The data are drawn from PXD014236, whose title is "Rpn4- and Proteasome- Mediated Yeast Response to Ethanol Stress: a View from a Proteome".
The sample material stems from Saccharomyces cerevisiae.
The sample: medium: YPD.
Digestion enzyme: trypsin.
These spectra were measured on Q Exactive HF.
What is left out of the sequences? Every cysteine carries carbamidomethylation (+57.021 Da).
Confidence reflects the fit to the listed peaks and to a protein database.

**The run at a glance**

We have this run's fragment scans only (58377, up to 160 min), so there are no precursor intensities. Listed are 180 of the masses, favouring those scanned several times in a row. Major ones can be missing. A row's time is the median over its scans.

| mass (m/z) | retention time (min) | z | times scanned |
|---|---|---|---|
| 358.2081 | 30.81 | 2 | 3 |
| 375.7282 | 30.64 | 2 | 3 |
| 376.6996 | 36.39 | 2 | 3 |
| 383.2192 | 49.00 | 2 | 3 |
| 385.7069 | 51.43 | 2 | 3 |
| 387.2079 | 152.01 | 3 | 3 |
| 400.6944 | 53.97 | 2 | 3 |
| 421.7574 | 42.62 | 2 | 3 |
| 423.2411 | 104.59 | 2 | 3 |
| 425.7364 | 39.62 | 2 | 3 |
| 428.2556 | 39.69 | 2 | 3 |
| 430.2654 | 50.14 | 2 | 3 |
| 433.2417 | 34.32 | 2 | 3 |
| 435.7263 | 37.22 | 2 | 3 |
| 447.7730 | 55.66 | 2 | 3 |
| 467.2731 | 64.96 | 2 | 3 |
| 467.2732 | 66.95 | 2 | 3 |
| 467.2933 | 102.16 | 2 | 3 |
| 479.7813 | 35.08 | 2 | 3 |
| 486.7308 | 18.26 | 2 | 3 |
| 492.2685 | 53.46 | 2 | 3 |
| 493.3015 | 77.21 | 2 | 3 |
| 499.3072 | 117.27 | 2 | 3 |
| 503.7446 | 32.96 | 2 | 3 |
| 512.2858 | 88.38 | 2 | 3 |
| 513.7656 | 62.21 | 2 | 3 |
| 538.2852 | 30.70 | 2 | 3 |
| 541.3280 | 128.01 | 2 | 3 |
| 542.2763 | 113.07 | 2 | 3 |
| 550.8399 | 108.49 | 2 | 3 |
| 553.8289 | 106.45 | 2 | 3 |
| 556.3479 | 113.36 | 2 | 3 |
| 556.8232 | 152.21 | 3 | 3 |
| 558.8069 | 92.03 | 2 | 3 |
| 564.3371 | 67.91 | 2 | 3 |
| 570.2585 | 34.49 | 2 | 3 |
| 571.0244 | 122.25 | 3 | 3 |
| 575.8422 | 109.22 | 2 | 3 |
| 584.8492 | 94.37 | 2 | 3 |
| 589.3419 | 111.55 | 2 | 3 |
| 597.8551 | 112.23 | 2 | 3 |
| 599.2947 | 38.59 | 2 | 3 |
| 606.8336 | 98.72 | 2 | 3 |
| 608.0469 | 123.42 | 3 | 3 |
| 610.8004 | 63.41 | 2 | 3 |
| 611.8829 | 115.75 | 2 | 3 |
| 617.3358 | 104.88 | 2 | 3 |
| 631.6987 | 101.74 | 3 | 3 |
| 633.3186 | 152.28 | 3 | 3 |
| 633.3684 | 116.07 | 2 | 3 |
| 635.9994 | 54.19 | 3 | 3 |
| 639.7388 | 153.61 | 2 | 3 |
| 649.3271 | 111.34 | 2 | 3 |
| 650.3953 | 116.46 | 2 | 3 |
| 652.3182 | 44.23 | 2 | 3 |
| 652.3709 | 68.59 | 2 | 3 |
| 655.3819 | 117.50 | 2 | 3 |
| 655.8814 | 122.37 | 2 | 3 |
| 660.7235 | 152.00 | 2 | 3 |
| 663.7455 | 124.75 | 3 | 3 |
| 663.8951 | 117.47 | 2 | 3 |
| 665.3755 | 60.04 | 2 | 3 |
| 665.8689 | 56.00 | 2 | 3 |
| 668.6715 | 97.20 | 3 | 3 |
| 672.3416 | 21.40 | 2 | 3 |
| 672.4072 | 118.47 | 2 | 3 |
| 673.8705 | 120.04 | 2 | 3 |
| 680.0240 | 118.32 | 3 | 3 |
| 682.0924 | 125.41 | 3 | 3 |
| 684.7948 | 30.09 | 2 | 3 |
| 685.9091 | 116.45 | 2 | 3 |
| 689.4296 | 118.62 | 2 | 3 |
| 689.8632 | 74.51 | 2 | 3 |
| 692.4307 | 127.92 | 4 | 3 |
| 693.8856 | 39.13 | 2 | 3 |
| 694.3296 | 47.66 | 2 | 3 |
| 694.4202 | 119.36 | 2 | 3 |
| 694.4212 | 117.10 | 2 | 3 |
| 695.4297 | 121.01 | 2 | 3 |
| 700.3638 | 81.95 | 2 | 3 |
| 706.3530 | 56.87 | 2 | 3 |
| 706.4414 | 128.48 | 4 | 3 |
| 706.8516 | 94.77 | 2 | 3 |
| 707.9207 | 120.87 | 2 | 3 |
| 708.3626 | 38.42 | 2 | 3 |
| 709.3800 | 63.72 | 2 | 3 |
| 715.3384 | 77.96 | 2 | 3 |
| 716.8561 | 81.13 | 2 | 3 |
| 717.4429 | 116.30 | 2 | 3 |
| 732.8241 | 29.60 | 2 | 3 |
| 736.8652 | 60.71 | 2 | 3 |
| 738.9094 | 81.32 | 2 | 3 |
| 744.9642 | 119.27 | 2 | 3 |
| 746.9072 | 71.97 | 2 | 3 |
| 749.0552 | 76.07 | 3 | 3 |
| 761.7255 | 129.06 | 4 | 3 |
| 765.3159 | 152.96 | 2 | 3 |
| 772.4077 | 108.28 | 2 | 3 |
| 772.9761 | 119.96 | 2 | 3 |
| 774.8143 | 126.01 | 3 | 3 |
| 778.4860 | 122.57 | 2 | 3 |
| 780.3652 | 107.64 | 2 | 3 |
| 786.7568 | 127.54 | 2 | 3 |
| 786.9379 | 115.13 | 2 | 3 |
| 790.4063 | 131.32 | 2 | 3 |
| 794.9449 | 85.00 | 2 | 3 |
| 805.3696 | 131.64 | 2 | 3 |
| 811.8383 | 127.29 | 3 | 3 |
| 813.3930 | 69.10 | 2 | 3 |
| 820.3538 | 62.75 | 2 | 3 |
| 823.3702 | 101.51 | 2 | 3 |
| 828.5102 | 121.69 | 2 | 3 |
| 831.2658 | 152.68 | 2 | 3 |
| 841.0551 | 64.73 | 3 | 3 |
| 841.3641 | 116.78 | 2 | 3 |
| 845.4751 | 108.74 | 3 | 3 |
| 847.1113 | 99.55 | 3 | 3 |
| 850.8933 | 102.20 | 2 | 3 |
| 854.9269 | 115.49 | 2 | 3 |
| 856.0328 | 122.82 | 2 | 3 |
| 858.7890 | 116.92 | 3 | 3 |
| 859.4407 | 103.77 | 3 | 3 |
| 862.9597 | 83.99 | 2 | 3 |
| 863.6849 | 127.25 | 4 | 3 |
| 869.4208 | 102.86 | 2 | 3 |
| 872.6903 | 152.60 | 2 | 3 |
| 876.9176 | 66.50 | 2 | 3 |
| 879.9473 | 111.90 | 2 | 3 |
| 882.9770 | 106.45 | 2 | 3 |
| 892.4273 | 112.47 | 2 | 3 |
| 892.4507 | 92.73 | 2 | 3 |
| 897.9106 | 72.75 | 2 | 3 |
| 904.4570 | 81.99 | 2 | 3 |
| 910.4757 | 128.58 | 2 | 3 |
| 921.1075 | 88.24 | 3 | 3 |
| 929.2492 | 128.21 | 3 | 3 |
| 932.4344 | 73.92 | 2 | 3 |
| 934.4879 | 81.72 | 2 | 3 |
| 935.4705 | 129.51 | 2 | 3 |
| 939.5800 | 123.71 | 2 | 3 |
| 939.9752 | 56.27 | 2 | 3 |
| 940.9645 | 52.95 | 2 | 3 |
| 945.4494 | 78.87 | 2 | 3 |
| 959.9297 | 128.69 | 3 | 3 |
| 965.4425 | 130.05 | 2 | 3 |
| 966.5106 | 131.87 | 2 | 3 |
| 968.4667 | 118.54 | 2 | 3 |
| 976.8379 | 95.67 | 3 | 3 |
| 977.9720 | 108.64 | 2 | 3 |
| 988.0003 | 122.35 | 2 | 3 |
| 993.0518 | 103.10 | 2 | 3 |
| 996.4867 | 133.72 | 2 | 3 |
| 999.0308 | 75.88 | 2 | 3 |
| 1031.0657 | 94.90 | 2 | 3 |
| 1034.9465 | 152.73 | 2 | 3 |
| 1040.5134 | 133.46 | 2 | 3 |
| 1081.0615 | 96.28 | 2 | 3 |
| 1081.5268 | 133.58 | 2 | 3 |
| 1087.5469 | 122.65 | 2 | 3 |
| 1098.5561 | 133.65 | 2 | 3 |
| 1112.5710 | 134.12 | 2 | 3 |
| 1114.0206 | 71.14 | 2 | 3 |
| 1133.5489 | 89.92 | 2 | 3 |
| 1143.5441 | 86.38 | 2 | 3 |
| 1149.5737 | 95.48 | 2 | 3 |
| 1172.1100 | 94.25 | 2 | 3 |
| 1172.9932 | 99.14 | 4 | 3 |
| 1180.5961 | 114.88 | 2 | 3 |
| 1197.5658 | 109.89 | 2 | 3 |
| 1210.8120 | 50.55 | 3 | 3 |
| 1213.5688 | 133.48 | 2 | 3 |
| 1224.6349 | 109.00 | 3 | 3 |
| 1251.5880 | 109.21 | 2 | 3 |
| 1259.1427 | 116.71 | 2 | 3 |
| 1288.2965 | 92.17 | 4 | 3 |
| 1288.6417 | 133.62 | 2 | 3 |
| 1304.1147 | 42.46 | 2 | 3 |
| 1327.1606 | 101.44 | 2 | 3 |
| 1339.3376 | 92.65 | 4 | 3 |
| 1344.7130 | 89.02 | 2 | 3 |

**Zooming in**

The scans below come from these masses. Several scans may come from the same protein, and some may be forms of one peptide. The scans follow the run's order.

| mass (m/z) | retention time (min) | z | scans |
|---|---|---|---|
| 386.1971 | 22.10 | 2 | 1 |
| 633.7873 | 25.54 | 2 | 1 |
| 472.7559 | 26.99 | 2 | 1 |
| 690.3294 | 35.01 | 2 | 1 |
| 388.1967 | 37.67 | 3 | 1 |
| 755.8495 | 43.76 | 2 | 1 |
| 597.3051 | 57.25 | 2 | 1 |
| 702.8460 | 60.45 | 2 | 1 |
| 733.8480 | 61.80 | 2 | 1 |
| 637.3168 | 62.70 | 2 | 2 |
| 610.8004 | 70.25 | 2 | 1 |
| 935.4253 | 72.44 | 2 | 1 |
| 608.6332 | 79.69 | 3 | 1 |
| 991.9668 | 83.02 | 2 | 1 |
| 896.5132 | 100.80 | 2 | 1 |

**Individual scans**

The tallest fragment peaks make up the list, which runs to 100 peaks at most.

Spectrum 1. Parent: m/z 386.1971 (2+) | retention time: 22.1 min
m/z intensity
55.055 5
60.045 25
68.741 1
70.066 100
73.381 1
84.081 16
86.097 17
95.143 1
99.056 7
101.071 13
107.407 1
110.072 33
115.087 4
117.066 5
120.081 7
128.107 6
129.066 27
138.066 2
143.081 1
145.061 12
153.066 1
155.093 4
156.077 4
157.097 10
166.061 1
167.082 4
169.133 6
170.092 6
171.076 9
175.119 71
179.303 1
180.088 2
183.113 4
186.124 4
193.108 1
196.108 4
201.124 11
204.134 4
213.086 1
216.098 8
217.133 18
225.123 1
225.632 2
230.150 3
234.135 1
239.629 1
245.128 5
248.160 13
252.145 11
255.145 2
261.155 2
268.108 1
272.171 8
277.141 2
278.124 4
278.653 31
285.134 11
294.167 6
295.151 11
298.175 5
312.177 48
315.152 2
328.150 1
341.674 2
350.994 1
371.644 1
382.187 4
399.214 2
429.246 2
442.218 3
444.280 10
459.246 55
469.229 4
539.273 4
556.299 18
Sequences that fit:
1. AGSPFHR (confidence 95%)
Annotation: 60.05: S immonium, 70.07: P immonium, 101.07: a(2), 110.07: H immonium, 117.07: GS-28 internal, 120.08: F immonium, 129.07: b(2), 145.06: GS internal, 175.12: y(1), 216.10: b(3), 217.13: PF-28 internal, 245.13: PF internal, 278.65: y(4)(2+), 285.13: FH internal, 294.17: y(2)-18, 295.15: y(2)-17, 312.18: y(2), 341.67: y(6)-18(2+), 382.19: PFH internal, 442.22: y(3)-17, 459.25: y(3), 539.27: y(4)-17, 556.30: y(4)

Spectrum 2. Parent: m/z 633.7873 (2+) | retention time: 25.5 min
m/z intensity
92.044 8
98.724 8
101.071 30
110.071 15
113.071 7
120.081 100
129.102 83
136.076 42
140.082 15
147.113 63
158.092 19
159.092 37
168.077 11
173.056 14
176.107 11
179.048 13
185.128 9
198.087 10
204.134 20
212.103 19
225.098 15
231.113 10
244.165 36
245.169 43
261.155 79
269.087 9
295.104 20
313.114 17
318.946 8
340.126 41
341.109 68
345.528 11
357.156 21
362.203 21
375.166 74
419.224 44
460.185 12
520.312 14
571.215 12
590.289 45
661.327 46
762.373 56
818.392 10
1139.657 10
Sequences that fit:
1. QGGDFTAGNGTGGK (confidence 99%)
Annotation: 101.07: a(1), 120.08: F immonium, 129.10: y(1)-18, 147.11: y(1), 158.09: a(2), 168.08: b(2)-18, 173.06: GD internal, 204.13: y(2), 225.10: b(3)-18, 261.16: y(3), 340.13: b(4)-18, 341.11: b(4)-17, 362.20: y(4), 419.22: y(5), 590.29: y(7), 661.33: y(8), 762.37: y(9)

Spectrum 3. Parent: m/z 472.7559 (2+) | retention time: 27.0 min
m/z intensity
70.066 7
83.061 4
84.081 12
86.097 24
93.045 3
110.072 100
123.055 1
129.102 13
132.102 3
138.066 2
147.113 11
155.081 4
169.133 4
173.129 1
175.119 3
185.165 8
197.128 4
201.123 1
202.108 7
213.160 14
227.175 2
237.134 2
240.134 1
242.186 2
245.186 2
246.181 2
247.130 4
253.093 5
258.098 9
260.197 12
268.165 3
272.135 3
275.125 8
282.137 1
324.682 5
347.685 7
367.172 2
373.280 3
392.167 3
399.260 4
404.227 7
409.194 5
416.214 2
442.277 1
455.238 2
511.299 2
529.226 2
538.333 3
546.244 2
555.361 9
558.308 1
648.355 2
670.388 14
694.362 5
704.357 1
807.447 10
Sequences that fit:
1. HHDRPGLL (confidence 99%)
Annotation: 70.07: P immonium, 86.10: L/I immonium, 110.07: H immonium, 132.10: y(1), 155.08: PG internal, 227.18: y(2)-18, 245.19: y(2), 247.13: a(2), 253.09: HD internal, 268.17: PGL internal, 272.14: DR internal, 275.13: b(2), 399.26: y(4), 404.23: y(7)(2+), 409.19: HDR internal, 529.23: b(4)-17, 538.33: y(5)-17, 555.36: y(5), 670.39: y(6), 807.45: y(7)

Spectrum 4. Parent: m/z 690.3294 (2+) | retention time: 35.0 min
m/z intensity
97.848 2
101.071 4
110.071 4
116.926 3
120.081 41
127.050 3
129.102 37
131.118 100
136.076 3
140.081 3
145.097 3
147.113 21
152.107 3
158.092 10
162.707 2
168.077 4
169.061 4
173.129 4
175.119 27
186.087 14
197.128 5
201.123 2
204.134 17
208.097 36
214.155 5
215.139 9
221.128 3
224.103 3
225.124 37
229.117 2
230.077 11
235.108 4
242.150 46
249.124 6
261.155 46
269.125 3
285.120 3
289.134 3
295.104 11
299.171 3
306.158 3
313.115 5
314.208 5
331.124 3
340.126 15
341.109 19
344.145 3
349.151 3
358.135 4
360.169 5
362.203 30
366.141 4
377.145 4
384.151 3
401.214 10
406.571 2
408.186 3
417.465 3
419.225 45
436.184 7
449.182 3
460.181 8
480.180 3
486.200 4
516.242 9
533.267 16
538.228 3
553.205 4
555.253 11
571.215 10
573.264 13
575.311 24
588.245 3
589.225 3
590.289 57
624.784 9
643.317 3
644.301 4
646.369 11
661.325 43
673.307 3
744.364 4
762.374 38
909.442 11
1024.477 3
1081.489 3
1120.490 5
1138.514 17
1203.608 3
Relative to scan 2, this peptide measures about 113.08 Da heavier. Recurring here: scan 2's y(1), y(2), y(3), y(4), y(5), y(7), y(8) and y(9).
Sequences that fit:
1. LQGGDFTAGNGTGGK (confidence 99%)
Annotation: 101.07: Q immonium, 120.08: F immonium, 129.10: y(1)-18, 147.11: y(1), 158.09: QG-28 internal, 186.09: QG internal, 204.13: y(2), 214.16: a(2), 221.13: FT-28 internal, 225.12: b(2)-17, 230.08: GGD internal, 242.15: b(2), 249.12: FT internal, 261.16: y(3), 299.17: b(3), 358.14: QGGD internal, 362.20: y(4), 377.15: GGDF internal, 401.21: y(5)-18, 419.23: y(5), 516.24: y(6)-17, 533.27: y(6), 573.26: y(7)-17, 590.29: y(7), 624.78: y(14)-18(2+), 643.32: y(8)-18, 644.30: y(8)-17, 661.33: y(8), 744.36: y(9)-18, 762.37: y(9), 909.44: y(10), 1024.48: y(11), 1081.49: y(12), 1138.51: y(13)

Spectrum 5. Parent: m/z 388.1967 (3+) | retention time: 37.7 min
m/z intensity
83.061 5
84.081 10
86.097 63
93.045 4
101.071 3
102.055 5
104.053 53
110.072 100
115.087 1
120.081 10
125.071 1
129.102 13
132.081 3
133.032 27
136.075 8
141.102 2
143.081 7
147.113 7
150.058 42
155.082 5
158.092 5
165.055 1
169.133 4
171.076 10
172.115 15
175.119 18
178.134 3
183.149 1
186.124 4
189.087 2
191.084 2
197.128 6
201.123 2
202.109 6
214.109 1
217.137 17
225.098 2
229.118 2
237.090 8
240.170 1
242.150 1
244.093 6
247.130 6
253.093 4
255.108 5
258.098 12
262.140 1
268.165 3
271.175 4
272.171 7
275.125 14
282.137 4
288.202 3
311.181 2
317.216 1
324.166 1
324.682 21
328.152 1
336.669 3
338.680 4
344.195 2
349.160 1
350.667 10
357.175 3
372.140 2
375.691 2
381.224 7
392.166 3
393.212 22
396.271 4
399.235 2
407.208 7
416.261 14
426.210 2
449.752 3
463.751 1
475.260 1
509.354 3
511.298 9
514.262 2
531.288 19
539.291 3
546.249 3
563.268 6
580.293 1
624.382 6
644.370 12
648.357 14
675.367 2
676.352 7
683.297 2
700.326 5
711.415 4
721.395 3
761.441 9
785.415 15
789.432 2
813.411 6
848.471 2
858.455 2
Sequences that fit:
1. HHDRPGLLSM (confidence 99%)
Annotation: 86.10: L/I immonium, 104.05: M immonium, 110.07: H immonium, 150.06: y(1), 237.09: y(2), 247.13: a(2), 268.17: PGL internal, 275.13: b(2), 311.18: RPG internal, 350.67: b(6)(2+), 372.14: b(3)-18, 407.21: b(7)(2+), 426.21: DRPG internal, 463.75: b(8)(2+), 546.25: b(4), 683.30: b(6)-17, 700.33: b(6), 785.42: a(7), 813.41: b(7)

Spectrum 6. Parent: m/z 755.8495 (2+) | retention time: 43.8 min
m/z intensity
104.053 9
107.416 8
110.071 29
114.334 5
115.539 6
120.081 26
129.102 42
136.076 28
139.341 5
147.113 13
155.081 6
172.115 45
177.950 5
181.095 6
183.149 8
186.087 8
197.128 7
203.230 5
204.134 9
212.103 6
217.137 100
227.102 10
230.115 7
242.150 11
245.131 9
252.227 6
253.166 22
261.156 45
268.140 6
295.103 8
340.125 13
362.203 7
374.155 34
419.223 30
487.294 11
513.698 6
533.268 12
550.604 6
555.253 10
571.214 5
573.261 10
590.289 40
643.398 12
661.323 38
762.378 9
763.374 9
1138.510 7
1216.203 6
Compared with scan 4, the neutral mass is about 131.04 Da heavier. Shared peaks include that scan's y(3), y(4), y(5), y(6), y(7), y(8), y(9) and y(13).
Sequences that fit:
1. MLQGGDFTAGNGTGGK (confidence 99%)
Annotation: 104.05: M immonium, 120.08: F immonium, 129.10: y(1)-18, 147.11: y(1), 186.09: QG internal, 204.13: y(2), 212.10: TAG-18 internal, 217.14: a(2), 230.12: TAG internal, 242.15: LQ internal, 245.13: b(2), 261.16: y(3), 362.20: y(4), 419.22: y(5), 533.27: y(6), 573.26: y(7)-17, 590.29: y(7), 661.32: y(8), 762.38: y(9), 1138.51: y(13)

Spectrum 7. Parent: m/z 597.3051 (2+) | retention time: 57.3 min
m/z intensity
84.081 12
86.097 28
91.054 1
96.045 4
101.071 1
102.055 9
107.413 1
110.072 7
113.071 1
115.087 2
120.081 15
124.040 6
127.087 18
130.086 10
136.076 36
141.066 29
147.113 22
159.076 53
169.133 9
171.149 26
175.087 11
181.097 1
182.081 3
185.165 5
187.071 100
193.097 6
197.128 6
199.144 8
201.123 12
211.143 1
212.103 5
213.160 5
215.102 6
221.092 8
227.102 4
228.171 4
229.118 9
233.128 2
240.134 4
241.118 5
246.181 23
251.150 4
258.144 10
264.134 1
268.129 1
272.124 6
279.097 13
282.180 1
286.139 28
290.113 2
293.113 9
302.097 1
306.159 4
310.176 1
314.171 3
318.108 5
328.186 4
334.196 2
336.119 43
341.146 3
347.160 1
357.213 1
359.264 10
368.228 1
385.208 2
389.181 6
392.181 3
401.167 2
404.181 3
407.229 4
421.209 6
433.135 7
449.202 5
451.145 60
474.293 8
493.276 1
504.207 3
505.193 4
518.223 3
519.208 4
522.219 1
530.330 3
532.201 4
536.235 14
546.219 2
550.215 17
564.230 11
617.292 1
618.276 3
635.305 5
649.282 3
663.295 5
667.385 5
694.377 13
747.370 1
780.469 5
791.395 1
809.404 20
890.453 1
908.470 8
Sequences that fit:
1. GEVVDGYDIVK (confidence 99%)
Annotation: 84.08: K-17 immonium, 86.10: L/I immonium, 102.06: E immonium, 130.09: y(1)-17, 136.08: Y immonium, 147.11: y(1), 159.08: a(2), 171.15: VV-28 internal, 185.17: IV-28 internal, 187.07: b(2), 193.10: GY-28 internal, 199.14: VV internal, 201.12: EV-28 internal, 213.16: IV internal, 215.10: VD internal, 221.09: GY internal, 228.17: y(2)-18, 229.12: EV internal, 246.18: y(2), 258.14: a(3), 268.13: b(3)-18, 272.12: VDG internal, 279.10: YD internal, 286.14: b(3), 310.18: y(5)-18(2+), 314.17: VVD internal, 328.19: EVV internal, 336.12: DGY internal, 357.21: a(4), 359.26: y(3), 385.21: b(4), 392.18: YDI internal, 449.20: GYDI internal, 451.15: DGYD internal, 474.29: y(4), 694.38: y(6), 791.40: y(7)-18, 809.40: y(7), 890.45: y(8)-18, 908.47: y(8)

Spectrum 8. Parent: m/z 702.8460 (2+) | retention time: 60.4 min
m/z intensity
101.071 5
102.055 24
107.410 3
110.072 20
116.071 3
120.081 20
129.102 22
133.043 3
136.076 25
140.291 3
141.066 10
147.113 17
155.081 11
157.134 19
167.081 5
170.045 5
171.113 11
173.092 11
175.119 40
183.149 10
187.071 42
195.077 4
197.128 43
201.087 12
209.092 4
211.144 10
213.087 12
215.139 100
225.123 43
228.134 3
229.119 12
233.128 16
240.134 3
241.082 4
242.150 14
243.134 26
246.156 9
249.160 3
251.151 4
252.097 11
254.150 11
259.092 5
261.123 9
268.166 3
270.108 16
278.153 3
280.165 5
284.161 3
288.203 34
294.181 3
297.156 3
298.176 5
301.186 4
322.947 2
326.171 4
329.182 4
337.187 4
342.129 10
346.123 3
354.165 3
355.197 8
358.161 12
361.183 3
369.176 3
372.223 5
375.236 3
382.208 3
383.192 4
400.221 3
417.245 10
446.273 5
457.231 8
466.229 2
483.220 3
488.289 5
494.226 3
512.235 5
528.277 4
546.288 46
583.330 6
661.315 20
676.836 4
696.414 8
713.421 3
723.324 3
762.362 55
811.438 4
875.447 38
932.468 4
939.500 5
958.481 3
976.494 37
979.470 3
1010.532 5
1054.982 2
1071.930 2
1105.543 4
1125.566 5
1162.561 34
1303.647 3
Sequences that fit:
1. ELGETLTDEELR (confidence 99%)
Annotation: 102.06: a(1), 171.11: LG internal, 175.12: y(1), 187.07: GE internal, 215.14: a(2), 225.12: b(2)-18, 241.08: EE-18 internal, 243.13: b(2), 259.09: EE internal, 288.20: y(2), 346.12: TDE internal, 400.22: y(3)-17, 417.25: y(3), 512.24: b(5)-18, 528.28: y(4)-18, 546.29: y(4), 661.32: y(5), 762.36: y(6), 875.45: y(7), 958.48: y(8)-18, 976.49: y(8), 1105.54: y(9), 1162.56: y(10)

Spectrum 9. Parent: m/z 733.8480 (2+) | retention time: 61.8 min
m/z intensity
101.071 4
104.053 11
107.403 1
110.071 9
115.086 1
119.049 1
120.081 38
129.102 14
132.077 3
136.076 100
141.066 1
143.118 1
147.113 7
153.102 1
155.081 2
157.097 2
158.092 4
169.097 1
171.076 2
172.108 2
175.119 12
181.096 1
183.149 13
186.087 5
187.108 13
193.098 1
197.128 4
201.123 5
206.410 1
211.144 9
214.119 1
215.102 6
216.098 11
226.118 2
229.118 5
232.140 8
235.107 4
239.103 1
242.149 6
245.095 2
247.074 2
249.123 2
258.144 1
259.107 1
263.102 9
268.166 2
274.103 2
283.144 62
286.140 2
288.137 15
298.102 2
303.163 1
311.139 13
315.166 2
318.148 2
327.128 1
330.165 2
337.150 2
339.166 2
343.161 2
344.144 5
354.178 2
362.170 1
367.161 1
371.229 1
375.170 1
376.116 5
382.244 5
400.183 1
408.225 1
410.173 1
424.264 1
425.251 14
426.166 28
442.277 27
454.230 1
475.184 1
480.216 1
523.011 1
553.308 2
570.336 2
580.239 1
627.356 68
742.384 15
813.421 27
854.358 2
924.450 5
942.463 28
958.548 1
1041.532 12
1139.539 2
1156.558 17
Sequences that fit:
1. YFDVEADGQPIGR (confidence 99%)
Annotation: 101.07: Q immonium, 120.08: F immonium, 136.08: Y immonium, 158.09: y(1)-17, 175.12: y(1), 183.15: PI-28 internal, 186.09: GQ internal, 187.11: DV-28 internal, 201.12: VE-28 internal, 211.14: PI internal, 215.10: DV internal, 226.12: QP internal, 229.12: VE internal, 232.14: y(2), 235.11: FD-28 internal, 263.10: FD internal, 268.17: PIG internal, 283.14: a(2), 311.14: b(2), 344.14: DVE internal, 362.17: FDV internal, 424.26: y(4)-18, 425.25: y(4)-17, 426.17: b(3), 442.28: y(4), 553.31: y(5)-17, 570.34: y(5), 627.36: y(6), 742.38: y(7), 813.42: y(8), 924.45: y(9)-18, 942.46: y(9), 1041.53: y(10), 1139.54: y(11)-17, 1156.56: y(11)

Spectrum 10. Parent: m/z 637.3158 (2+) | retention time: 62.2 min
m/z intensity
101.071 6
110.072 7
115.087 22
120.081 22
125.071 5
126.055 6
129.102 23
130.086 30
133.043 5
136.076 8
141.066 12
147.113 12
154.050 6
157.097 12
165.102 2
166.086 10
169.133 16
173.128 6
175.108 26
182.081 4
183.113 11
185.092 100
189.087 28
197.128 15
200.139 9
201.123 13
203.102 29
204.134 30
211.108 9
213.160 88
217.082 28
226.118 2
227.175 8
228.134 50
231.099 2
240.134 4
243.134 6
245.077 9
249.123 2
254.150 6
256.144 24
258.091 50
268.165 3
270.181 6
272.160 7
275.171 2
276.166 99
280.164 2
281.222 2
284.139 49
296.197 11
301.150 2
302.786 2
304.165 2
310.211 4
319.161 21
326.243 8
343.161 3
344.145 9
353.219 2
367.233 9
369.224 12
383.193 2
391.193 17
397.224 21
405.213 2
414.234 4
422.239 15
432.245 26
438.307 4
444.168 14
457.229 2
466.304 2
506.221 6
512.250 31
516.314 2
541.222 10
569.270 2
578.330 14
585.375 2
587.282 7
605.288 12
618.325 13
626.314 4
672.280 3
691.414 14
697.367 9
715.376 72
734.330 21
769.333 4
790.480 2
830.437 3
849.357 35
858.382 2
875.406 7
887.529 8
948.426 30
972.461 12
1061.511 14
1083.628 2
Sequences that fit:
1. TTVPCPWLDGK (confidence 99%)
Annotation: 129.10: y(1)-18, 130.09: y(1)-17, 133.04: C(cam) immonium, 147.11: y(1), 175.11: a(2), 185.09: b(2)-18, 203.10: b(2), 204.13: y(2), 301.15: y(3)-18, 319.16: y(3), 397.22: PWL internal, 414.23: y(4)-18, 432.25: y(4), 444.17: CPW internal, 512.25: PWLD internal, 541.22: PCPW internal, 569.27: PWLDG internal, 618.33: y(5), 697.37: y(6)-18, 715.38: y(6), 769.33: PCPWLD internal, 858.38: y(7)-17, 875.41: y(7), 972.46: y(8)

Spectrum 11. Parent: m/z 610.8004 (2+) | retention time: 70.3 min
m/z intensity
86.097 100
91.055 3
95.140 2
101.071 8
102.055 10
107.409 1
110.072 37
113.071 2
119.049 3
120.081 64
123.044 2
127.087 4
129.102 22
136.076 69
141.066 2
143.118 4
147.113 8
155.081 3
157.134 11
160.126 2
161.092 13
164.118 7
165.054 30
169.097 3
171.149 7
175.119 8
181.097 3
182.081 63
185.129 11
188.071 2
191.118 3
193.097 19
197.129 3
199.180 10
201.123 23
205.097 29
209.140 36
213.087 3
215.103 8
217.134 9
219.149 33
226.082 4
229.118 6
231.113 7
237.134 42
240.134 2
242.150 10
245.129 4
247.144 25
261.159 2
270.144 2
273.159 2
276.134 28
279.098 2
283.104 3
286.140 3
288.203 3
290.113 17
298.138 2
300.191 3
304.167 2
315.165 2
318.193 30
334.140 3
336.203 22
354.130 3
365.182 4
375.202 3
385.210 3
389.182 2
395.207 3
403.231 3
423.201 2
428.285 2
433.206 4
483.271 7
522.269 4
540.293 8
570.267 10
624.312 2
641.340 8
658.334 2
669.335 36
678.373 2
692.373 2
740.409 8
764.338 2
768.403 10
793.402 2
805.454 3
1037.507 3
Sequences that fit:
1. HVVFGEVVDGY (confidence 99%)
Annotation: 102.06: E immonium, 110.07: H immonium, 120.08: F immonium, 136.08: Y immonium, 182.08: y(1), 201.12: EV-28 internal, 205.10: FG internal, 209.14: a(2), 215.10: VD internal, 219.15: VF-28 internal, 229.12: EV internal, 237.13: b(2), 247.14: VF internal, 286.14: GEV internal, 304.17: VFG internal, 318.19: b(3)-18, 334.14: FGE internal, 336.20: b(3), 354.13: y(3), 385.21: GEVV internal, 403.23: VVFG internal, 433.21: VFGE internal, 483.27: b(4), 540.29: b(5), 641.34: a(6), 669.34: b(6), 740.41: a(7), 768.40: b(7)

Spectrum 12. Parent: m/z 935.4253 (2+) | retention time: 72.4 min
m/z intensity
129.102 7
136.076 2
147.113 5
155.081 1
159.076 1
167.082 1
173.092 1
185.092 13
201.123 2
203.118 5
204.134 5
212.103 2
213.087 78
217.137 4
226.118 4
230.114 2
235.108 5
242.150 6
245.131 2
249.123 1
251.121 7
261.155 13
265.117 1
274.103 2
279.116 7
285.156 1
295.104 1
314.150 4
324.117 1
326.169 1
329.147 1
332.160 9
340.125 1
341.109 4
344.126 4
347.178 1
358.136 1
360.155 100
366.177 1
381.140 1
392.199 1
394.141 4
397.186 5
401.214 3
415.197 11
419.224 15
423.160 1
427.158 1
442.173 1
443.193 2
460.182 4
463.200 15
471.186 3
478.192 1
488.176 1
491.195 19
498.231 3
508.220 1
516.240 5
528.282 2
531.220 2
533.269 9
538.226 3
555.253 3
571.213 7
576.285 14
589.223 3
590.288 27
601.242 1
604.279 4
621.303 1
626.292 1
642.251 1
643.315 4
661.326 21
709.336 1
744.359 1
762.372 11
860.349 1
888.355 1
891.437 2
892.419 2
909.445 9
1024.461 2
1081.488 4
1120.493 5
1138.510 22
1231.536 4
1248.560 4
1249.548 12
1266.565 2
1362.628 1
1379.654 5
Against scan 6, the neutral mass is about 359.15 Da heavier. Shared peaks include scan 6's y(2), y(3), y(5), y(6), y(7), y(8), y(9) and y(13). Moved by the same mass: that scan's b(2) to 604.28 (b(5) here).
Sequences that fit:
1. PDFMLQGGDFTAGNGTGGK (confidence 99%)
Annotation: 129.10: y(1)-18, 147.11: y(1), 155.08: TA-18 internal, 159.08: GT internal, 173.09: TA internal, 185.09: a(2), 204.13: y(2), 212.10: TAG-18 internal, 213.09: b(2), 217.14: ML-28 internal, 230.11: TAG internal, 242.15: LQ internal, 245.13: ML internal, 249.12: FT internal, 251.12: FM-28 internal, 261.16: y(3), 279.12: FM internal, 332.16: a(3), 358.14: QGGD internal, 360.16: b(3), 392.20: FML internal, 394.14: DFM internal, 401.21: y(5)-18, 419.22: y(5), 463.20: a(4), 491.20: b(4), 516.24: y(6)-17, 533.27: y(6), 576.29: a(5), 590.29: y(7), 604.28: b(5), 643.32: y(8)-18, 661.33: y(8), 744.36: y(9)-18, 762.37: y(9), 891.44: y(10)-18, 892.42: y(10)-17, 909.45: y(10), 1024.46: y(11), 1081.49: y(12), 1120.49: y(13)-18, 1138.51: y(13), 1248.56: y(14)-18, 1249.55: y(14)-17, 1266.57: y(14), 1362.63: y(15)-17, 1379.65: y(15)

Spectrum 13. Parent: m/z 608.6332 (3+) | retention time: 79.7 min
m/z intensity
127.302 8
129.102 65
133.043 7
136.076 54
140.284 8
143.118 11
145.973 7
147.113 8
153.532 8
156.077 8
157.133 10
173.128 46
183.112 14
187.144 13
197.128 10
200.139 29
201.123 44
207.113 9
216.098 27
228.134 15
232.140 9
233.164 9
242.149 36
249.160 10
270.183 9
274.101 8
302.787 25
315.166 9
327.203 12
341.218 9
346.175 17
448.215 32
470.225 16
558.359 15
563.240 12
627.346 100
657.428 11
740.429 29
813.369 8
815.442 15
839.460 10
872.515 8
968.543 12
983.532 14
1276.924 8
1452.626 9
Sequences that fit:
1. REILDLIDEYDSEGR selected as M+1 (confidence 90%)
Annotation: 136.08: Y immonium, 216.10: y(4)-17(2+), 232.14: y(2), 274.10: SEG internal, 448.22: y(4), 563.24: y(5), 627.35: b(5), 740.43: b(6), 968.54: b(8)

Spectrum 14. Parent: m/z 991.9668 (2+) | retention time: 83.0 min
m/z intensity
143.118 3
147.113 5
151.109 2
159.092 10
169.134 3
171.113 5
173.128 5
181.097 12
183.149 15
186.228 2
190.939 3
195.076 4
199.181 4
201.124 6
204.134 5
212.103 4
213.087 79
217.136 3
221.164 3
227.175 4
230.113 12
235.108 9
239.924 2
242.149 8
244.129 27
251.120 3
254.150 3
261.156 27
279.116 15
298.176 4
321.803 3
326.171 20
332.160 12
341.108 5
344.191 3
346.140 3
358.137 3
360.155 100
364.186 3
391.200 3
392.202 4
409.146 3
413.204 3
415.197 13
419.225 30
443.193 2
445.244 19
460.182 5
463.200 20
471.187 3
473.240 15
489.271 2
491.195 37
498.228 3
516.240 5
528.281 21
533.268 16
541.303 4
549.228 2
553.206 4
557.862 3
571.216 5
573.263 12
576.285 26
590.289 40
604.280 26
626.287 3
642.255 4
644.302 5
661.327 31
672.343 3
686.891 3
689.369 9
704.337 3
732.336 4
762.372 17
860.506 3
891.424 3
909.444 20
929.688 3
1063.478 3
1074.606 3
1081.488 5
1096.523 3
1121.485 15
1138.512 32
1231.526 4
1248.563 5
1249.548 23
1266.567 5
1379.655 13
Against scan 12, this peptide measures about 113.08 Da heavier. Shared peaks include that scan's y(7), y(8), y(9), y(10), y(12), y(13), y(14) and y(15). Moved by the same mass: that scan's b(2) to 326.17 (b(3) here), b(3) to 473.24 (b(4) here), b(4) to 604.28 (b(5) here).
Sequences that fit:
1. IPDFMLQGGDFTAGNGTGGK (confidence 99%)
Annotation: 147.11: y(1), 183.15: a(2), 204.13: y(2), 212.10: TAG-18 internal, 213.09: PD internal, 230.11: TAG internal, 242.15: LQ internal, 244.13: y(3)-17, 251.12: FM-28 internal, 261.16: y(3), 279.12: FM internal, 298.18: a(3), 326.17: b(3), 344.19: y(4)-18, 358.14: QGGD internal, 360.16: PDF internal, 392.20: FML internal, 419.23: y(5), 445.24: a(4), 473.24: b(4), 491.20: PDFM internal, 516.24: y(6)-17, 533.27: y(6), 573.26: y(7)-17, 576.29: a(5), 590.29: y(7), 604.28: b(5), 644.30: y(8)-17, 661.33: y(8), 732.34: PDFMLQ internal, 762.37: y(9), 891.42: y(10)-18, 909.44: y(10), 1063.48: y(12)-18, 1081.49: y(12), 1121.49: y(13)-17, 1138.51: y(13), 1248.56: y(14)-18, 1249.55: y(14)-17, 1266.57: y(14), 1379.66: y(15)

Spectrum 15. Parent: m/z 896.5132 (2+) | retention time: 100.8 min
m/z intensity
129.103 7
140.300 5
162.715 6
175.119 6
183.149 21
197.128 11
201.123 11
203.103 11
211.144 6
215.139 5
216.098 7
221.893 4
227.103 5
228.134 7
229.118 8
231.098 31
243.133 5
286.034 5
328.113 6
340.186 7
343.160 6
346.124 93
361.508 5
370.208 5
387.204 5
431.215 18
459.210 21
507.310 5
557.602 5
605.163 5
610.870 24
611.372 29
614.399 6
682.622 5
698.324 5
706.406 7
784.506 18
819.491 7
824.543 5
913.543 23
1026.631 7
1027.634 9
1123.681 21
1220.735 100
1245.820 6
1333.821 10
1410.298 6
Sequences that fit:
1. TEDIIPPLEGIVIVQR (confidence 99%)
Annotation: 175.12: y(1), 183.15: IP-28 internal, 201.12: DI-28 internal, 203.10: a(2), 211.14: IP internal, 215.14: LE-28 internal, 228.13: VQ internal, 229.12: DI internal, 231.10: b(2), 243.13: LE internal, 328.11: b(3)-18, 340.19: PLE internal, 346.12: b(3), 431.22: a(4), 459.21: b(4), 610.87: y(11)(2+), 611.37: y(11)(2+) M+1, 614.40: y(5), 784.51: y(7), 913.54: y(8), 1026.63: y(9), 1027.63: y(9) M+1, 1123.68: y(10), 1220.74: y(11), 1333.82: y(12)

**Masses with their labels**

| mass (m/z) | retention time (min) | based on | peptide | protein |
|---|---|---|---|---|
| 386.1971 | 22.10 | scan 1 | AGSPFHR | CPR1 |
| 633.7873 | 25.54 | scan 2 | QGGDFTAGNGTGGK | CPR1 |
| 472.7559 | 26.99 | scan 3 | HHDRPGLL | CPR1 |
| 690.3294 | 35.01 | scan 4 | LQGGDFTAGNGTGGK | CPR1 |
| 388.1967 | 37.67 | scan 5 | HHDRPGLLSM | CPR1 |
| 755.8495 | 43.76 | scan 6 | MLQGGDFTAGNGTGGK | CPR1 |
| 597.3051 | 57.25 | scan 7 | GEVVDGYDIVK | CPR1 |
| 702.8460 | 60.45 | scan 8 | ELGETLTDEELR | CDC31 |
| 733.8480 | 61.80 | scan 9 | YFDVEADGQPIGR | CPR1 |
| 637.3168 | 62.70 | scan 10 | TTVPCPWLDGK | CPR1 (or a close relative) |
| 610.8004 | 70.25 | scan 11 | HVVFGEVVDGY | CPR1 |
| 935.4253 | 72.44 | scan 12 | PDFMLQGGDFTAGNGTGGK | CPR1 |
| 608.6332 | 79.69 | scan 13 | REILDLIDEYDSEGR selected as M+1 | CDC31 |
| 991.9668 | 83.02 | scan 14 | IPDFMLQGGDFTAGNGTGGK | CPR1 |
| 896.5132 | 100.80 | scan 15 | TEDIIPPLEGIVIVQR | MET5 |

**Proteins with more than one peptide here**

- Scans 1, 2, 3, 4, 5, 6, 7, 9, 10, 11, 12 and 14: 12 peptides of Peptidyl-prolyl cis-trans isomerase (CPR1, P14832). These scans cover residues 5-17, 47-53, 55-74, 89-98 and 113-138 of its 162 residues. 1 of the peptides could also come from a close relative.
- Scans 8 and 13: 2 peptides of Cell division control protein 31 (CDC31, P06704). These scans cover residues 59-73 and 124-135 of its 161 residues.